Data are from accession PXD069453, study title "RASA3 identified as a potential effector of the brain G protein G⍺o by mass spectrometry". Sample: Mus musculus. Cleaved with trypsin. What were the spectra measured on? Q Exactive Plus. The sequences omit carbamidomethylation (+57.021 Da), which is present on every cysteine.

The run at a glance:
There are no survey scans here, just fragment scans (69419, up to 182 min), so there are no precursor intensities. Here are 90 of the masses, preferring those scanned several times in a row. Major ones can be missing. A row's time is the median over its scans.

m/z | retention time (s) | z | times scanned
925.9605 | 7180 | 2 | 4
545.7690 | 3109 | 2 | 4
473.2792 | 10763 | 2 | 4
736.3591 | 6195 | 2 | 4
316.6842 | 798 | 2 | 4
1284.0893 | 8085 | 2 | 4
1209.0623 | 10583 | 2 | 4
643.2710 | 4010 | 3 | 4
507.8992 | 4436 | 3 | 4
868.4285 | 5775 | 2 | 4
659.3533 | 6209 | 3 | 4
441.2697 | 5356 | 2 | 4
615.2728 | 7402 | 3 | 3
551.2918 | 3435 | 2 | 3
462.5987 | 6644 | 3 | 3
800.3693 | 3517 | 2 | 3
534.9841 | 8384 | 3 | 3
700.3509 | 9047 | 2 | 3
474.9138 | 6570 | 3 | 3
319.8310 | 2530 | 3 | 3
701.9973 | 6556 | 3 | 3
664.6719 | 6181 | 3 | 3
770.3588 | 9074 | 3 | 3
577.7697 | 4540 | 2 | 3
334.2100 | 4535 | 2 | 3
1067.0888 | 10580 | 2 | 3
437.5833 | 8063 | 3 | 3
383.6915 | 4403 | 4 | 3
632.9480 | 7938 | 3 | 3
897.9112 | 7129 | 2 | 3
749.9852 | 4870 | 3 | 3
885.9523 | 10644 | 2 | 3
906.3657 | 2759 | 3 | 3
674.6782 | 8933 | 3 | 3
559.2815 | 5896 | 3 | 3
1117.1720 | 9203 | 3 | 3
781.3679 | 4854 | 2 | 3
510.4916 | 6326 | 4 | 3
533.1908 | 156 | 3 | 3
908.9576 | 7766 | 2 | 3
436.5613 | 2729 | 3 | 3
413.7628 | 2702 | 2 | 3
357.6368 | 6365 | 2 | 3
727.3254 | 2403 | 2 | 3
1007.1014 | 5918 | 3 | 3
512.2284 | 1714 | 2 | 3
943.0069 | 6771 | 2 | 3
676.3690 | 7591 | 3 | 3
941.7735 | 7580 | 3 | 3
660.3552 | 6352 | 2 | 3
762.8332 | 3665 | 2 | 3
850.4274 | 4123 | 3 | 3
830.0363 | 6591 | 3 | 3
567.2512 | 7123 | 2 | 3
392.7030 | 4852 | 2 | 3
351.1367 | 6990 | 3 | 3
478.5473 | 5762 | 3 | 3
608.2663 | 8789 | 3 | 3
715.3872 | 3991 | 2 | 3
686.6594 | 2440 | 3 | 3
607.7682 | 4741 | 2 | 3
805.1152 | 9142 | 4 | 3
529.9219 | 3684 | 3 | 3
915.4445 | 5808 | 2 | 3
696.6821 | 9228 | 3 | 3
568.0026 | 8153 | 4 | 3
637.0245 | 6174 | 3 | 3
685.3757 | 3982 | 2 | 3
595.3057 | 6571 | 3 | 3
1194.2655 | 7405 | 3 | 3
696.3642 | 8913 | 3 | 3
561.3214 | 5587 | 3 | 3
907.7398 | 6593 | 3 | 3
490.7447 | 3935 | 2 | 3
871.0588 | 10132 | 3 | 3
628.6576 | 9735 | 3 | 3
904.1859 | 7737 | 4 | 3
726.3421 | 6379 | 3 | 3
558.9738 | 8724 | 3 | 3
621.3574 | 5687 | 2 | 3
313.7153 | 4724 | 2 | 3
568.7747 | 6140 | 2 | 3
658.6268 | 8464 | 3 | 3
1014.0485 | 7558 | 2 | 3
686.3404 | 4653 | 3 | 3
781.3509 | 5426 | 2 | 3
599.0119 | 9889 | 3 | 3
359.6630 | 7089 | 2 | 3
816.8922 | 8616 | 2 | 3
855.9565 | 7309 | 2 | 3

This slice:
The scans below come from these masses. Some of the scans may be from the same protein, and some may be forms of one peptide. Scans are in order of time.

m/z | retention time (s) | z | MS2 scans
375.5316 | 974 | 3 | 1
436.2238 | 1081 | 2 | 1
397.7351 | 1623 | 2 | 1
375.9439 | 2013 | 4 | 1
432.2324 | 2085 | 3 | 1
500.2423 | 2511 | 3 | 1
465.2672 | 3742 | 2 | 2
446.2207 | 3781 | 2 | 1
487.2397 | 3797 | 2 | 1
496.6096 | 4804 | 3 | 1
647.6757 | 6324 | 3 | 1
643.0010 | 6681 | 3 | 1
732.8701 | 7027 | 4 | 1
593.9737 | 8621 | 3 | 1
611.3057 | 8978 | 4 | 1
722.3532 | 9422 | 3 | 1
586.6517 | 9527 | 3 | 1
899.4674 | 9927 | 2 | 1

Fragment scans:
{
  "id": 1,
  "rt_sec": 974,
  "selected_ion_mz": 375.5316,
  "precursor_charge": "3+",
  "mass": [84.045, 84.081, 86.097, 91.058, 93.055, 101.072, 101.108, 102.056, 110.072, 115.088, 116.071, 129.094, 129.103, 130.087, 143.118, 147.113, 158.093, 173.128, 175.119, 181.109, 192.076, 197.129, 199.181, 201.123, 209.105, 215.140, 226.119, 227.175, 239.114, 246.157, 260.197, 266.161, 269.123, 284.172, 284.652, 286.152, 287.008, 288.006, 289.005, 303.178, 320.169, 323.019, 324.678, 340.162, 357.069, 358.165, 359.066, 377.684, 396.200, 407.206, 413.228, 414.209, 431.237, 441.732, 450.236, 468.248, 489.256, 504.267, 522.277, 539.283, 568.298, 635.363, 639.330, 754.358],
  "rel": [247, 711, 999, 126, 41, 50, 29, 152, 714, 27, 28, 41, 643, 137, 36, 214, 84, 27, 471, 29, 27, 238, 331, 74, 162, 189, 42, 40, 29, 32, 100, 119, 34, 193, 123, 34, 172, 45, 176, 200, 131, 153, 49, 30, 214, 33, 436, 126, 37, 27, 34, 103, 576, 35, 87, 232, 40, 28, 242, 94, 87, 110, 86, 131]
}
First choice: ELKDAHQQR [near certain]
Protein: Serine/threonine-protein kinase MRCK beta (Cdc42bpb, Q7TT50)
Fragment assignments: E-H2O immonium (84.045) | K-NH3 immonium (84.081) | L/I immonium (86.097) | Q immonium (101.072) | K immonium (101.108) | a1 (102.056) | H immonium (110.072) | y1-NH3 (158.093) | y1 (175.119) | AH-CO internal (181.109) | AH internal (209.105) | a2 (215.140) | y4²⁺ (284.652) | y2-NH3 (286.152) | y2 (303.178) | y5²⁺ (320.169) | y6²⁺ (377.684) | y3-H2O (413.228) | y3-NH3 (414.209) | y3 (431.237) | y7²⁺ (441.732) | b4-H2O (468.248) | b5-H2O (539.283) | y4 (568.298) | y5 (639.330) | y6 (754.358)

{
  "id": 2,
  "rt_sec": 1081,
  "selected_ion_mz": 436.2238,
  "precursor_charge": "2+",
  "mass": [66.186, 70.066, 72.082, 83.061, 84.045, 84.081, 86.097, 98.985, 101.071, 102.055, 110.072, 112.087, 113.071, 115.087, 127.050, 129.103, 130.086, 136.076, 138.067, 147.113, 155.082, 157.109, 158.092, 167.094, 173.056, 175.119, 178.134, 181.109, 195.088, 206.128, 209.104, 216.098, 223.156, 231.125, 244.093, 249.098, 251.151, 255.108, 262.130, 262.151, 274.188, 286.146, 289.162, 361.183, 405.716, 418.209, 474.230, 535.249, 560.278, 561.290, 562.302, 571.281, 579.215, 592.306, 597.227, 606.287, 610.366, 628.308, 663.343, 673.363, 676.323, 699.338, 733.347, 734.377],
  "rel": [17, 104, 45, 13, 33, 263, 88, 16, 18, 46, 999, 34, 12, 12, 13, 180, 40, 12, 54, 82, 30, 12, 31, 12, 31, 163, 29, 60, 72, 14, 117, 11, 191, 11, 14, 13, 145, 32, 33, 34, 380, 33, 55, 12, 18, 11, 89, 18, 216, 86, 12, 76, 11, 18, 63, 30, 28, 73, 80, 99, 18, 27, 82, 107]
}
First choice: HKTSENR [likely]
Protein: Mitochondria-eating protein (Spata18, Q0P557), if the peptide is right
Fragment assignments: E-H2O immonium (84.045) | K-NH3 immonium (84.081) | E immonium (102.055) | H immonium (110.072) | R-NH3 immonium (112.087) | y1-H2O (157.109) | y1-NH3 (158.092) | y1 (175.119) | y2 (289.162) | y3 (418.209) | y5 (606.287) | y6 (734.377)

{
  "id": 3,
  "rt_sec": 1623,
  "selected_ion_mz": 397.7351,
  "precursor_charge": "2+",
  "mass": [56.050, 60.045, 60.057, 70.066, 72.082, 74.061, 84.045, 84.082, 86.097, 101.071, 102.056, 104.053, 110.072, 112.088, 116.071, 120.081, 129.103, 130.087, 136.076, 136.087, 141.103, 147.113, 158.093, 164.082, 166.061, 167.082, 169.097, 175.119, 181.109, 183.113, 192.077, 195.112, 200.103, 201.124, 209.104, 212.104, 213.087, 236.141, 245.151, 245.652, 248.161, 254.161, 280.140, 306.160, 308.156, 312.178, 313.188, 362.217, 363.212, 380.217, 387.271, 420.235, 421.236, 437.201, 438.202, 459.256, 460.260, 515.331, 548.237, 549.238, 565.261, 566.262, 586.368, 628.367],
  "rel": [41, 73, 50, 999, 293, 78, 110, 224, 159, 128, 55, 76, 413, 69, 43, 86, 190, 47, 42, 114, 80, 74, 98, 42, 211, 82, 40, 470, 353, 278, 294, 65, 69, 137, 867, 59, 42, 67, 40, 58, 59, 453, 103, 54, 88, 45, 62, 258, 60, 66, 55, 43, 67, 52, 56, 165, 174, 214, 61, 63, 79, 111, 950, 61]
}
First choice: AHAQLVR [near certain]
Protein: Guanine nucleotide-binding protein G(q) subunit alpha (Gnaq, P21279)
Fragment assignments: V immonium (72.082) | Q-NH3 immonium (84.045) | L/I immonium (86.097) | Q immonium (101.071) | H immonium (110.072) | R-NH3 immonium (112.088) | y1-NH3 (158.093) | y1 (175.119) | a2 (181.109) | AQ internal (200.103) | b2 (209.104) | b3 (280.140) | AQL internal (313.188) | y6²⁺ (362.217) | y3 (387.271) | y4 (515.331) | y5 (586.368)

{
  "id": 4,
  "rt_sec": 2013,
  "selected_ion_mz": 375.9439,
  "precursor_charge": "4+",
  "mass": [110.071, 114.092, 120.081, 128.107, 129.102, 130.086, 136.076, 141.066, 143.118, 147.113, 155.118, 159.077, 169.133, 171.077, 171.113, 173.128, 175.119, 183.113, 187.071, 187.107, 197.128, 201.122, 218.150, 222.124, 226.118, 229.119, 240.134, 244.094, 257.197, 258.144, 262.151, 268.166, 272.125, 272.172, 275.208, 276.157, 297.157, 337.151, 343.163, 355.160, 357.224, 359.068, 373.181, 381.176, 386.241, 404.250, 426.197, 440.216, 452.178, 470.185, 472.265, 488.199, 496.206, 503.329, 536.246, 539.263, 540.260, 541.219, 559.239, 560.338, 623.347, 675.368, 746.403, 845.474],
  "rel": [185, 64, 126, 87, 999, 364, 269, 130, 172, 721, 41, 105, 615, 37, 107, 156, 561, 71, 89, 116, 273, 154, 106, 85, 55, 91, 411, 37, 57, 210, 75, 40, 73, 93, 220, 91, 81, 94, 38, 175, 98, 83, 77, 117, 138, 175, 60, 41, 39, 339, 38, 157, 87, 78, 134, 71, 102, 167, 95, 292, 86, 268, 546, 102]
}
First choice: EKDDAPVADGVEKK [near certain]
Protein: Neuromodulin (Gap43, P06837)
Fragment assignments: y1-H2O (129.102) | y1-NH3 (130.086) | VA-CO internal (143.118) | y1 (147.113) | DA-CO internal (159.077) | PV-CO internal (169.133) | VA internal (171.113) | DA internal (187.071) | PV internal (197.128) | VE-CO internal (201.122) | VE internal (229.119) | b2-H2O (240.134) | ADG internal (244.094) | y2-H2O (257.197) | b2 (258.144) | APV internal (268.166) | DGV internal (272.125) | y2 (275.208) | VADG internal (343.163) | b3-H2O (355.160) | y3-H2O (386.241) | y3 (404.250) | PVADG internal (440.216) | b4-H2O (470.185) | b4 (488.199) | b11-H2O²⁺ (540.260) | b5-H2O (541.219) | b5 (559.239) | y5 (560.338) | y6 (675.368) | y7 (746.403) | y8 (845.474)

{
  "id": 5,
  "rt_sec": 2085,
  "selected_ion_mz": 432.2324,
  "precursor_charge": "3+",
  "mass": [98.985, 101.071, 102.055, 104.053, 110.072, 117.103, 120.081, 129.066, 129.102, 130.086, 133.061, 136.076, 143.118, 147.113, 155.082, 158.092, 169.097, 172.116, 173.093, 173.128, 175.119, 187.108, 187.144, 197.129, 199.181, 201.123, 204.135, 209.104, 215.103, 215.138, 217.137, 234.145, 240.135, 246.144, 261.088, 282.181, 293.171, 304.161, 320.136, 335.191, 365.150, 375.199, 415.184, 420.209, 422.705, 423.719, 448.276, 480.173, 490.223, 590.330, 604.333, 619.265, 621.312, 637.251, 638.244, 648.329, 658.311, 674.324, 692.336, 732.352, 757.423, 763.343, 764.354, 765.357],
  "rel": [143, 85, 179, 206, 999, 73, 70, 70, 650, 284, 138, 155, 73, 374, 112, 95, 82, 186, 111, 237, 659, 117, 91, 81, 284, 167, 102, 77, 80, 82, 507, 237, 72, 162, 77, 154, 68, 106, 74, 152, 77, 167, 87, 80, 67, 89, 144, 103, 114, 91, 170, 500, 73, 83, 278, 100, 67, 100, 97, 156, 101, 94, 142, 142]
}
First choice: EAHTVTAHLTSK [very likely]
Protein: BAI1-associated protein 3 (Baiap3, Q80TT2)
Fragment assignments: a1 (102.055) | H immonium (110.072) | y1-H2O (129.102) | y1-NH3 (130.086) | y1 (147.113) | a2 (173.093) | y2 (234.145) | y5²⁺ (293.171) | b3-H2O (320.136) | y3 (335.191) | y4 (448.276) | b7-H2O (692.336) | y7 (757.423)

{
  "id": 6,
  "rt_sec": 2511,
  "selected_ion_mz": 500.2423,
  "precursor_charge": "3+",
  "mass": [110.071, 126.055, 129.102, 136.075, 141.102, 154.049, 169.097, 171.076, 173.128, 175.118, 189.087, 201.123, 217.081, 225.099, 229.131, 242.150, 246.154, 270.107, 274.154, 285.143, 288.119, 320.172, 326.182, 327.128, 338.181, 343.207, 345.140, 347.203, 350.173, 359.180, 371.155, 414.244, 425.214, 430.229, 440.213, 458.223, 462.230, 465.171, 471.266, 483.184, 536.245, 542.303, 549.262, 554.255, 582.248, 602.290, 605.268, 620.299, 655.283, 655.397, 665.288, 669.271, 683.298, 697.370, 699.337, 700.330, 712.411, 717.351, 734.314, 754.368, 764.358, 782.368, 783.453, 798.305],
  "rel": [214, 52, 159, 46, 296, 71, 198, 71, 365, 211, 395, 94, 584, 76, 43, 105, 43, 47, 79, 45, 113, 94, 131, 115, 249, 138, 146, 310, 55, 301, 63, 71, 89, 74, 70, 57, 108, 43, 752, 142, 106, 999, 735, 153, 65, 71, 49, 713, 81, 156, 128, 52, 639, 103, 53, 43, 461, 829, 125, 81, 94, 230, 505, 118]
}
First choice: SLHSEEVPASDTAR [near certain]
Protein: IQ motif and SEC7 domain-containing protein 1 (Iqsec1, Q8R0S2)
Fragment assignments: H immonium (110.071) | PA-CO internal (141.102) | PA internal (169.097) | a2 (173.128) | y1 (175.118) | SE-CO internal (189.087) | b2 (201.123) | SE internal (217.081) | HS internal (225.099) | y2-NH3 (229.131) | y2 (246.154) | DTA-H2O internal (270.107) | DTA internal (288.119) | b3-H2O (320.172) | b3 (338.181) | y3 (347.203) | y7-H2O²⁺ (350.173) | y7²⁺ (359.180) | PASD internal (371.155) | b4 (425.214) | b8²⁺ (440.213) | y4 (462.230) | HSEE internal (483.184) | b5-H2O (536.245) | y5 (549.262) | b5 (554.255) | y6-H2O (602.290) | y6 (620.299) | b6-H2O (665.288) | b6 (683.298) | y7-H2O (699.337) | y7-NH3 (700.330) | y7 (717.351) | a7 (754.368) | b7-H2O (764.358) | b7 (782.368)

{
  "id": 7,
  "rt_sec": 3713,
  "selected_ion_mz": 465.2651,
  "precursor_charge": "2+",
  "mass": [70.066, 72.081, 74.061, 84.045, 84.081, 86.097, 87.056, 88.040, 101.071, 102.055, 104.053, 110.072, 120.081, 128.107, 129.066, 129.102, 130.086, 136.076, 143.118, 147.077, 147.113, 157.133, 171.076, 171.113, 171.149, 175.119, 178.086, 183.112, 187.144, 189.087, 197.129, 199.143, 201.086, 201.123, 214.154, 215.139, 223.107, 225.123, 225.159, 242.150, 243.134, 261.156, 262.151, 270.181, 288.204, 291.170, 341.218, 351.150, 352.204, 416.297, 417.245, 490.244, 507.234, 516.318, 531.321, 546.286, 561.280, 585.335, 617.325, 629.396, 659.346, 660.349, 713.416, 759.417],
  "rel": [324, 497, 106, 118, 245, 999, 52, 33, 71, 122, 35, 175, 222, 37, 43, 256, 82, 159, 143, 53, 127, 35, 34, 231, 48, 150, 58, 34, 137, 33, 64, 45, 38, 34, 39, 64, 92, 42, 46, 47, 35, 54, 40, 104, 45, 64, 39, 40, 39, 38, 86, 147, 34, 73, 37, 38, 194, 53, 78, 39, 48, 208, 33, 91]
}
First choice: VAVVAPMSR [very likely] or AVVVAWER [long shot]
Different peptides fit this precursor.
Protein: CRK SH3-binding GNRP (Rapgef1, Q3UHC1)
Fragment assignments for the leading candidate: P immonium (70.066) | V immonium (72.081) | M immonium (104.053) | a2 (143.118) | b2 (171.113) | y1 (175.119) | y2 (262.151) | b3 (270.181) | AVVA internal (341.218) | y4 (490.244) | y5 (561.280) | y6 (660.349) | y7 (759.417)

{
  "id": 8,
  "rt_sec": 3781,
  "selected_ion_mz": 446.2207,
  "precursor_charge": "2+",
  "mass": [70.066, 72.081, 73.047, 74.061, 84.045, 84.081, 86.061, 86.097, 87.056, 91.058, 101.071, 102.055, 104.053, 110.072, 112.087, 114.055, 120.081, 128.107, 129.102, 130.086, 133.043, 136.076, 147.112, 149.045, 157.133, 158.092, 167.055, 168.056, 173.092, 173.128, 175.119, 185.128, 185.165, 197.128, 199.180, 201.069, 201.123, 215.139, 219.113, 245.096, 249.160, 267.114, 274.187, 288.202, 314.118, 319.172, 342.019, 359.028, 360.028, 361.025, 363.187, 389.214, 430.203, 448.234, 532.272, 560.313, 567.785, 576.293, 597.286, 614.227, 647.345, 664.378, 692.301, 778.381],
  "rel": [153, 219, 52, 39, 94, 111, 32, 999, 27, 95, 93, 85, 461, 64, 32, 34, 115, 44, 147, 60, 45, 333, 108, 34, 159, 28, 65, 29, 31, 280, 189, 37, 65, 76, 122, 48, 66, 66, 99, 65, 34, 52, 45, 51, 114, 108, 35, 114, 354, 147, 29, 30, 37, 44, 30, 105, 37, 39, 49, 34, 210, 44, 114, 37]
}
First choice: [Acetyl]-AMSLQGSR [near certain]
Protein: Syntaphilin (Snph, Q80U23)
Fragment assignments: Q-NH3 immonium (84.045) | a1 (86.061) | L/I immonium (86.097) | Q immonium (101.071) | M immonium (104.053) | R-NH3 immonium (112.087) | b1 (114.055) | y1-NH3 (158.092) | y1 (175.119) | b2 (245.096) | b3-H2O (314.118) | y3 (319.172) | y4-NH3 (430.203) | y5 (560.313) | y6 (647.345) | y7 (778.381)

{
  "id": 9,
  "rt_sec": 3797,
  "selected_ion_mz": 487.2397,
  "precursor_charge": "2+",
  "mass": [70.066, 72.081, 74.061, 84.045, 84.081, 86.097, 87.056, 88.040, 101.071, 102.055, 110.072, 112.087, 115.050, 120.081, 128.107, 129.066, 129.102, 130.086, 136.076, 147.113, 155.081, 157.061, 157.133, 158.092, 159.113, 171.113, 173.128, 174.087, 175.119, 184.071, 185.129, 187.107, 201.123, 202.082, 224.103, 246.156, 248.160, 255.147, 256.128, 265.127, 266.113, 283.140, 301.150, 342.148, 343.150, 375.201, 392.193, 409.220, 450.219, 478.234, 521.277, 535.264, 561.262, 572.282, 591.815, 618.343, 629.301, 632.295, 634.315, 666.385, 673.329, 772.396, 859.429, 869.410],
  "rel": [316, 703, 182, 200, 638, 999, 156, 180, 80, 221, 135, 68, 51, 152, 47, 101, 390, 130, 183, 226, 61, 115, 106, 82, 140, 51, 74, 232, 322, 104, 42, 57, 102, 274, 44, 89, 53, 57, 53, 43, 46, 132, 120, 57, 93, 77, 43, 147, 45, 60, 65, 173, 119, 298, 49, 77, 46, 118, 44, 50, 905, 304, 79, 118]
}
First choice: NSVTYSFR [near certain]
Protein: IQ motif and SEC7 domain-containing protein 1 (Iqsec1, Q8R0S2)
Fragment assignments: V immonium (72.081) | T immonium (74.061) | a1 (87.056) | R-NH3 immonium (112.087) | F immonium (120.081) | Y immonium (136.076) | y1-NH3 (158.092) | SV-CO internal (159.113) | VT-CO internal (173.128) | a2 (174.087) | y1 (175.119) | b2-H2O (184.071) | SV internal (187.107) | VT internal (201.123) | b2 (202.082) | b3-H2O (283.140) | b3 (301.150) | y3-NH3 (392.193) | y3 (409.220) | precursor-H2O²⁺ (478.234) | y4 (572.282) | y5 (673.329) | y6 (772.396) | y7 (859.429)

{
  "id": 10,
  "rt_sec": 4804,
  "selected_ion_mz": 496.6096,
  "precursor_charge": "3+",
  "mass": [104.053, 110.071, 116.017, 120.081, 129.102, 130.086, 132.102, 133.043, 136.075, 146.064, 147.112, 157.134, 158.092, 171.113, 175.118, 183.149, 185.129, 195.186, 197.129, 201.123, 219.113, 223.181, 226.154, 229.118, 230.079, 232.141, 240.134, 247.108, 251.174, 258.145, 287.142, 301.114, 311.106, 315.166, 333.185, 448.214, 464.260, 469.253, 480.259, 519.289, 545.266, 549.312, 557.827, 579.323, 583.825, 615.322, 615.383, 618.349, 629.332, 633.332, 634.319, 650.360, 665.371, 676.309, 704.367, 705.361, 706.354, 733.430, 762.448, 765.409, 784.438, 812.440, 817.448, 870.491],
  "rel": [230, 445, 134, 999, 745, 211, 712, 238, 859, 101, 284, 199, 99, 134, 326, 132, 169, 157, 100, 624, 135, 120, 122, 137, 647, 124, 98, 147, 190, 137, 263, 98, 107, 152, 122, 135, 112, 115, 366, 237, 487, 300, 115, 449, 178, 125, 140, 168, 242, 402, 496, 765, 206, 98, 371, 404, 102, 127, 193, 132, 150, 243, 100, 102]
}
First choice: KPIGSLHHGLGCVL [very likely]
Protein: IQ motif and SEC7 domain-containing protein 1 (Iqsec1, Q8R0S2)
Fragment assignments: H immonium (110.071) | y1 (132.102) | C(cam) immonium (133.043) | b2 (226.154) | y4 (448.214) | b9²⁺ (464.260) | b11²⁺ (549.312) | b12²⁺ (629.332) | b7 (733.430) | b8 (870.491)

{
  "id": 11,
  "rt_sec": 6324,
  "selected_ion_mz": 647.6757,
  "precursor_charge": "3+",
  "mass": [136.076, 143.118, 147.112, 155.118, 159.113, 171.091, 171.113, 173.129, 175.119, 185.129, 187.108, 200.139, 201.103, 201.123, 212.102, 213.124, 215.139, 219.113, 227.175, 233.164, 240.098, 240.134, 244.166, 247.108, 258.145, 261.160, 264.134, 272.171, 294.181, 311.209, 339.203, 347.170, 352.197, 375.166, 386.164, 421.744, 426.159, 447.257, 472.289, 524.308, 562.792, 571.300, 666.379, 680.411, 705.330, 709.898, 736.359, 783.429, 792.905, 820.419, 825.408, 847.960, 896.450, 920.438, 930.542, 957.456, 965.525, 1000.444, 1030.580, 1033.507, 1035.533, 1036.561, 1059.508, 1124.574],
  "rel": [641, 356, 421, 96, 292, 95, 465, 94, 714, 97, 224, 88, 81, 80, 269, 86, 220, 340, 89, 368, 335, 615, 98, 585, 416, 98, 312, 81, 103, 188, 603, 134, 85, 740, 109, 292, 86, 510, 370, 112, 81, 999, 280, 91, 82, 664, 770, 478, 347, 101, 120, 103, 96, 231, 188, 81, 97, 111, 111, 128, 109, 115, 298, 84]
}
First choice: GLSVLGASDPSDVRDSPLR [very likely]
Protein: Pleckstrin homology domain containing, family A member 5 (Plekha5, E9Q6H8)
Fragment assignments: a2 (143.118) | b2 (171.113) | y1 (175.119) | b3-H2O (240.134) | b3 (258.145) | b4-H2O (339.203) | y7²⁺ (421.744) | y4 (472.289) | y10-NH3²⁺ (562.792) | y10²⁺ (571.300) | y14²⁺ (736.359) | y15²⁺ (792.905) | y10-NH3 (1124.574)

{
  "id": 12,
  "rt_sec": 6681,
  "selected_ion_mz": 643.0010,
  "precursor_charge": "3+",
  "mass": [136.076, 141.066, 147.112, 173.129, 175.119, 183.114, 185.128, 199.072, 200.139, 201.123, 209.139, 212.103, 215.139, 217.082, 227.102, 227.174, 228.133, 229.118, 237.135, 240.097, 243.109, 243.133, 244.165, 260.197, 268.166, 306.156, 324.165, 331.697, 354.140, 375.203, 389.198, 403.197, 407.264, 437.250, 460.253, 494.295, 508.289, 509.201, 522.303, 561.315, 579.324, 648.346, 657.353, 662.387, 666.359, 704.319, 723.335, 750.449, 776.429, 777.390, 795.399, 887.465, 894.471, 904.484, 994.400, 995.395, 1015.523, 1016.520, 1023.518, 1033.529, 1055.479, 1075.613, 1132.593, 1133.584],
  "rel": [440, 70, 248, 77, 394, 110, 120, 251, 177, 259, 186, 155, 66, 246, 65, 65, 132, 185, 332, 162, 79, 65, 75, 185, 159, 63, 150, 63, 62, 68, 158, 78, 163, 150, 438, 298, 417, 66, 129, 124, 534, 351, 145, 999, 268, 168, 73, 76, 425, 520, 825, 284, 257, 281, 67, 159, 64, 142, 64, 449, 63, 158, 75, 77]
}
First choice: HVSIAASEVEQNPASFLK [near certain]
Protein: Metabotropic glycine receptor (Gpr158, Q8C419)
Fragment assignments: y1 (147.112) | SI-CO internal (173.129) | SI-H2O internal (183.114) | IA internal (185.128) | SE-H2O internal (199.072) | SI internal (201.123) | a2 (209.139) | NP internal (212.103) | SE internal (217.082) | EV internal (229.118) | b2 (237.135) | QN internal (243.109) | y2 (260.197) | b3-H2O (306.156) | b3 (324.165) | y6²⁺ (331.697) | b8-H2O²⁺ (389.198) | PASF internal (403.197) | y3 (407.264) | b4 (437.250) | y4 (494.295) | b5 (508.289) | b6-H2O (561.315) | b6 (579.324) | b7-H2O (648.346) | y6 (662.387) | b7 (666.359) | y7 (776.429) | b8-H2O (777.390) | b8 (795.399) | y8-NH3 (887.465) | b9 (894.471) | y8 (904.484) | y9-H2O (1015.523) | b10 (1023.518) | y9 (1033.529) | y10 (1132.593)

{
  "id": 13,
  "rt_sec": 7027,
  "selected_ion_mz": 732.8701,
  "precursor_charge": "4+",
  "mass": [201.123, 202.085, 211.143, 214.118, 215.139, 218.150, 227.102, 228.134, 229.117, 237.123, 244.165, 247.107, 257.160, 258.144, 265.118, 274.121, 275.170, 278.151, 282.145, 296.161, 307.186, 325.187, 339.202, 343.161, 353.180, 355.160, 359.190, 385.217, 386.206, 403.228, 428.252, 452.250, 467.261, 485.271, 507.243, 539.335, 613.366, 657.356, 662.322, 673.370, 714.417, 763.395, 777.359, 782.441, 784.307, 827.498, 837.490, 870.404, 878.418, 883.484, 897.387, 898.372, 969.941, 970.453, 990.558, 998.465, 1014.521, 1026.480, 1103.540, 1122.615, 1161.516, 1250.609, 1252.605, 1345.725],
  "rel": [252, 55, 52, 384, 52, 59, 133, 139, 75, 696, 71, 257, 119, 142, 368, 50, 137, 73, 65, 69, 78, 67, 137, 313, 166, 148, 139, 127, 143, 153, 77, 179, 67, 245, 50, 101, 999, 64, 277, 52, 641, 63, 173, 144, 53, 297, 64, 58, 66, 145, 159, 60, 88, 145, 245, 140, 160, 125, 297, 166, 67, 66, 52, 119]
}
First choice: YTLCSDNHGIKPPTPEQYLTPLQQK [very likely]
Protein: Syntaphilin (Snph, Q80U23)
Fragment assignments: PL internal (211.143) | TL internal (215.139) | PE internal (227.102) | a2 (237.123) | b2-H2O (247.107) | y2-H2O (257.160) | y2-NH3 (258.144) | b2 (265.118) | LC internal (274.121) | y2 (275.170) | PPT-H2O internal (278.151) | PPT internal (296.161) | y5²⁺ (307.186) | PLQ internal (339.202) | PEQ internal (355.160) | y3-H2O (385.217) | y3-NH3 (386.206) | y3 (403.228) | PLQQ internal (467.261) | y5 (613.366) | y6 (714.417) | y13-NH3²⁺ (763.395) | y7 (827.498) | b17²⁺ (969.941) | y8 (990.558)

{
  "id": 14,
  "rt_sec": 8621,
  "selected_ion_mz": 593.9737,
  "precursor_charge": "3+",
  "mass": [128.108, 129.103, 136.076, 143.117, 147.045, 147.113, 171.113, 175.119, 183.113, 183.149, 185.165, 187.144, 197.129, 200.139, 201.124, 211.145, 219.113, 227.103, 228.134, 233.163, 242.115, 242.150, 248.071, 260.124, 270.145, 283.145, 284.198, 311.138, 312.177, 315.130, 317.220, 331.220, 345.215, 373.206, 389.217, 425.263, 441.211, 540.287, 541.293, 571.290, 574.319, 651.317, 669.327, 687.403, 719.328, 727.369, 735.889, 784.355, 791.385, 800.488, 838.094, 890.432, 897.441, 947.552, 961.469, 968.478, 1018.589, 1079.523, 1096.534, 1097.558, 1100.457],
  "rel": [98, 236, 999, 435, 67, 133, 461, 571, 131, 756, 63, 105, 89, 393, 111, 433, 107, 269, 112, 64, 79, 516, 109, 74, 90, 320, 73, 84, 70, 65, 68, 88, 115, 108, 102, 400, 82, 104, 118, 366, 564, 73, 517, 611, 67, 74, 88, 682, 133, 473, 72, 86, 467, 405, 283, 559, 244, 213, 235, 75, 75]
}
First choice: PLLSCIQALDEDLHR [near certain]
Protein: BAI1-associated protein 3 (Baiap3, Q80TT2)
Fragment assignments: y1 (175.119) | a2 (183.149) | b2 (211.145) | y2 (312.177) | y3 (425.263) | y4 (540.287) | b5 (571.290) | y5-H2O (651.317) | y5 (669.327) | y6 (784.355) | y7 (897.441) | y8 (968.478) | y9-NH3 (1079.523) | y9 (1096.534)

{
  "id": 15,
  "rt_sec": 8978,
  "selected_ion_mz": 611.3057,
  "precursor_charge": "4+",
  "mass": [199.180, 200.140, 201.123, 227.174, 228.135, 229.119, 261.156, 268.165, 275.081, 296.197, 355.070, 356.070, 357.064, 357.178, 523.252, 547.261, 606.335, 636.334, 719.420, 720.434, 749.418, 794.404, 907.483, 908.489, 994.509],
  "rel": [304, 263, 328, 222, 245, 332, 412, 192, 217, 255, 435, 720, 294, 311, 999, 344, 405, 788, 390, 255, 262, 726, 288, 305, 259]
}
First choice: IDQLECDHQLIQEALIFDNK [very likely]
Protein: Alpha-actinin-1 (Actn1, Q7TPR4)
Fragment assignments: a2 (201.123) | b2 (229.119) | y2 (261.156) | b3 (357.178) | y4 (523.252) | y5 (636.334) | y6 (749.418)

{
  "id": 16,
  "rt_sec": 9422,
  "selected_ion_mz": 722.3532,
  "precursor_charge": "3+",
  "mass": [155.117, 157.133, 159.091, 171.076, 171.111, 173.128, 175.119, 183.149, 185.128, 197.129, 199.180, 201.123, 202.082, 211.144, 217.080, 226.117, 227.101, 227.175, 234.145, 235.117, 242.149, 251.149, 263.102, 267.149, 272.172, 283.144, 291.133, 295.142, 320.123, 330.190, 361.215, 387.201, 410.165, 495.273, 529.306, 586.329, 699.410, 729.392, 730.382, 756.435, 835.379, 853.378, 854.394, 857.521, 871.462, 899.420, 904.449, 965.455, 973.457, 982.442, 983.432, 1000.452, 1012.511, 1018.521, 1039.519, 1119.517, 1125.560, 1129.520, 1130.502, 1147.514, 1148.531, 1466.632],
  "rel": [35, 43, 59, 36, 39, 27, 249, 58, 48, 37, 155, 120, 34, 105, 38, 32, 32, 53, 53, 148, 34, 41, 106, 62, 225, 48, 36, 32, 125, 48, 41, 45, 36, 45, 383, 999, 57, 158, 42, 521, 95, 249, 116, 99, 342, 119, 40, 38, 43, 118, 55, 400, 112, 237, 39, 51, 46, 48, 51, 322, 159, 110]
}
First choice: HPIFNEDFFFDGLGPASVR [near certain]
Protein: C2 calcium-dependent domain-containing protein 4C (C2cd4c, Q5HZI2)
Fragment assignments: GL internal (171.111) | y1 (175.119) | PI-CO internal (183.149) | PI internal (211.144) | GPA internal (226.117) | b2 (235.117) | DF internal (263.102) | FF-CO internal (267.149) | FF internal (295.142) | FDG internal (320.123) | b3-H2O (330.190) | y3 (361.215) | b4 (495.273) | y5 (529.306) | y6 (586.329) | y7 (699.410) | y8 (756.435) | b7-H2O (835.379) | b7 (853.378) | y9 (871.462) | b8-H2O (982.442) | b8-NH3 (983.432) | b8 (1000.452) | y10 (1018.521) | a9 (1119.517) | b9-H2O (1129.520) | b9-NH3 (1130.502) | b9 (1147.514) | b12 (1466.632)

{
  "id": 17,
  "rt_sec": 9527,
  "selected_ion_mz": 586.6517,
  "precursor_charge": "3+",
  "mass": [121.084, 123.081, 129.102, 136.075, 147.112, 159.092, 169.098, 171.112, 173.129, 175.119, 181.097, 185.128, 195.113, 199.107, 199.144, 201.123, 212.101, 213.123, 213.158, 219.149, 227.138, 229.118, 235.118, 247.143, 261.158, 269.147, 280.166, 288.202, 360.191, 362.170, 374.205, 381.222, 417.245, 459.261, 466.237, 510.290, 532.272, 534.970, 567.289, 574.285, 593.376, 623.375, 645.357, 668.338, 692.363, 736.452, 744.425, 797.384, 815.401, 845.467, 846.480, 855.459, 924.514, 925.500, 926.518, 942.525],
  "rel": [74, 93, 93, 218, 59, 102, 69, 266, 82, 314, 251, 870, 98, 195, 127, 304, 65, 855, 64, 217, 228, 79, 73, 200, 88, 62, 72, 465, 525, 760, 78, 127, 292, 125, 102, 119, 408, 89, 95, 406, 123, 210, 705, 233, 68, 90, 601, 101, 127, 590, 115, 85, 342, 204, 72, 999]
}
First choice: [Acetyl]-AVFVDLEPTVIDEIR [very likely]
Protein: Tubulin alpha-4A chain (Tuba4a, P68368)
Fragment assignments: PT-CO internal (171.112) | TV-CO internal (173.129) | y1 (175.119) | PT-H2O internal (181.097) | a2 (185.128) | b2-H2O (195.113) | PT internal (199.107) | TV internal (201.123) | b2 (213.123) | VI internal (213.158) | VF-CO internal (219.149) | DL internal (229.118) | VF internal (247.143) | y2 (288.202) | b3 (360.191) | FVD internal (362.170) | y3 (417.245) | b4 (459.261) | y4 (532.272) | b5 (574.285) | y5 (645.357) | y6 (744.425) | y7 (845.467) | y8-H2O (924.514) | y8-NH3 (925.500) | y8 (942.525)

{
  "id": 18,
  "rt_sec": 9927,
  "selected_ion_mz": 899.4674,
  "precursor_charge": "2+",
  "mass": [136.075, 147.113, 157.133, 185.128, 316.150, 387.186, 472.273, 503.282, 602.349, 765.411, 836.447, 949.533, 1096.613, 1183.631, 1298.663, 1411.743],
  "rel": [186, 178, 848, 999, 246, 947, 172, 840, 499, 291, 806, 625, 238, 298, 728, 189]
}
First choice: ALSDIDSFIAYVGADLK [near certain]
Protein: Exportin-5 (Xpo5, Q924C1)
Fragment assignments: Y immonium (136.075) | y1 (147.113) | a2 (157.133) | b2 (185.128) | LSD internal (316.150) | b4 (387.186) | y5 (503.282) | y6 (602.349) | y7 (765.411) | y8 (836.447) | y9 (949.533) | y11 (1183.631) | y12 (1298.663) | y13 (1411.743)

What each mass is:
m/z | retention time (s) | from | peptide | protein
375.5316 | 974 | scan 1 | ELKDAHQQR | Cdc42bpb
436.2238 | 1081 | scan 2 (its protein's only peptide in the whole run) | HKTSENR (uncertain) | Spata18, if the peptide is right (rests on one peptide)
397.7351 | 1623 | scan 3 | AHAQLVR | Gnaq
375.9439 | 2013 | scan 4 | EKDDAPVADGVEKK | Gap43
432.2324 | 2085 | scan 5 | EAHTVTAHLTSK | Baiap3
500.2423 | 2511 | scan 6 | SLHSEEVPASDTAR | Iqsec1
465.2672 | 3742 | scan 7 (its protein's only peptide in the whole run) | VAVVAPMSR | Rapgef1 (rests on one peptide)
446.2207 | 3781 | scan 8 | [Acetyl]-AMSLQGSR | Snph
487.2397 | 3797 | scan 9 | NSVTYSFR | Iqsec1
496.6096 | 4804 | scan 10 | KPIGSLHHGLGCVL | Iqsec1
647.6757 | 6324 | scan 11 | GLSVLGASDPSDVRDSPLR | Plekha5
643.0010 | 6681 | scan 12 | HVSIAASEVEQNPASFLK | Gpr158
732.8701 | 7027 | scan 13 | YTLCSDNHGIKPPTPEQYLTPLQQK | Snph
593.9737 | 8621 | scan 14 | PLLSCIQALDEDLHR | Baiap3
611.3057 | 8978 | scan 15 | IDQLECDHQLIQEALIFDNK | Actn1
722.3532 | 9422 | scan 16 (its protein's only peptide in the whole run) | HPIFNEDFFFDGLGPASVR | C2cd4c (rests on one peptide)
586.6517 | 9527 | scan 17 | [Acetyl]-AVFVDLEPTVIDEIR | Tuba4a
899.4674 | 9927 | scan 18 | ALSDIDSFIAYVGADLK | Xpo5

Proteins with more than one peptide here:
- Scans 5 and 14: 2 peptides of BAI1-associated protein 3 (Baiap3, Q80TT2). These scans cover residues 803-829 of its 1150 residues.
- Scans 6, 9 and 10: 3 peptides of IQ motif and SEC7 domain-containing protein 1 (Iqsec1, Q8R0S2). These scans cover residues 260-273, 731-744 and 794-801 of its 961 residues.
- Scans 8 and 13: 2 peptides of Syntaphilin (Snph, Q80U23). These scans cover residues 2-9 and 58-82 of its 495 residues.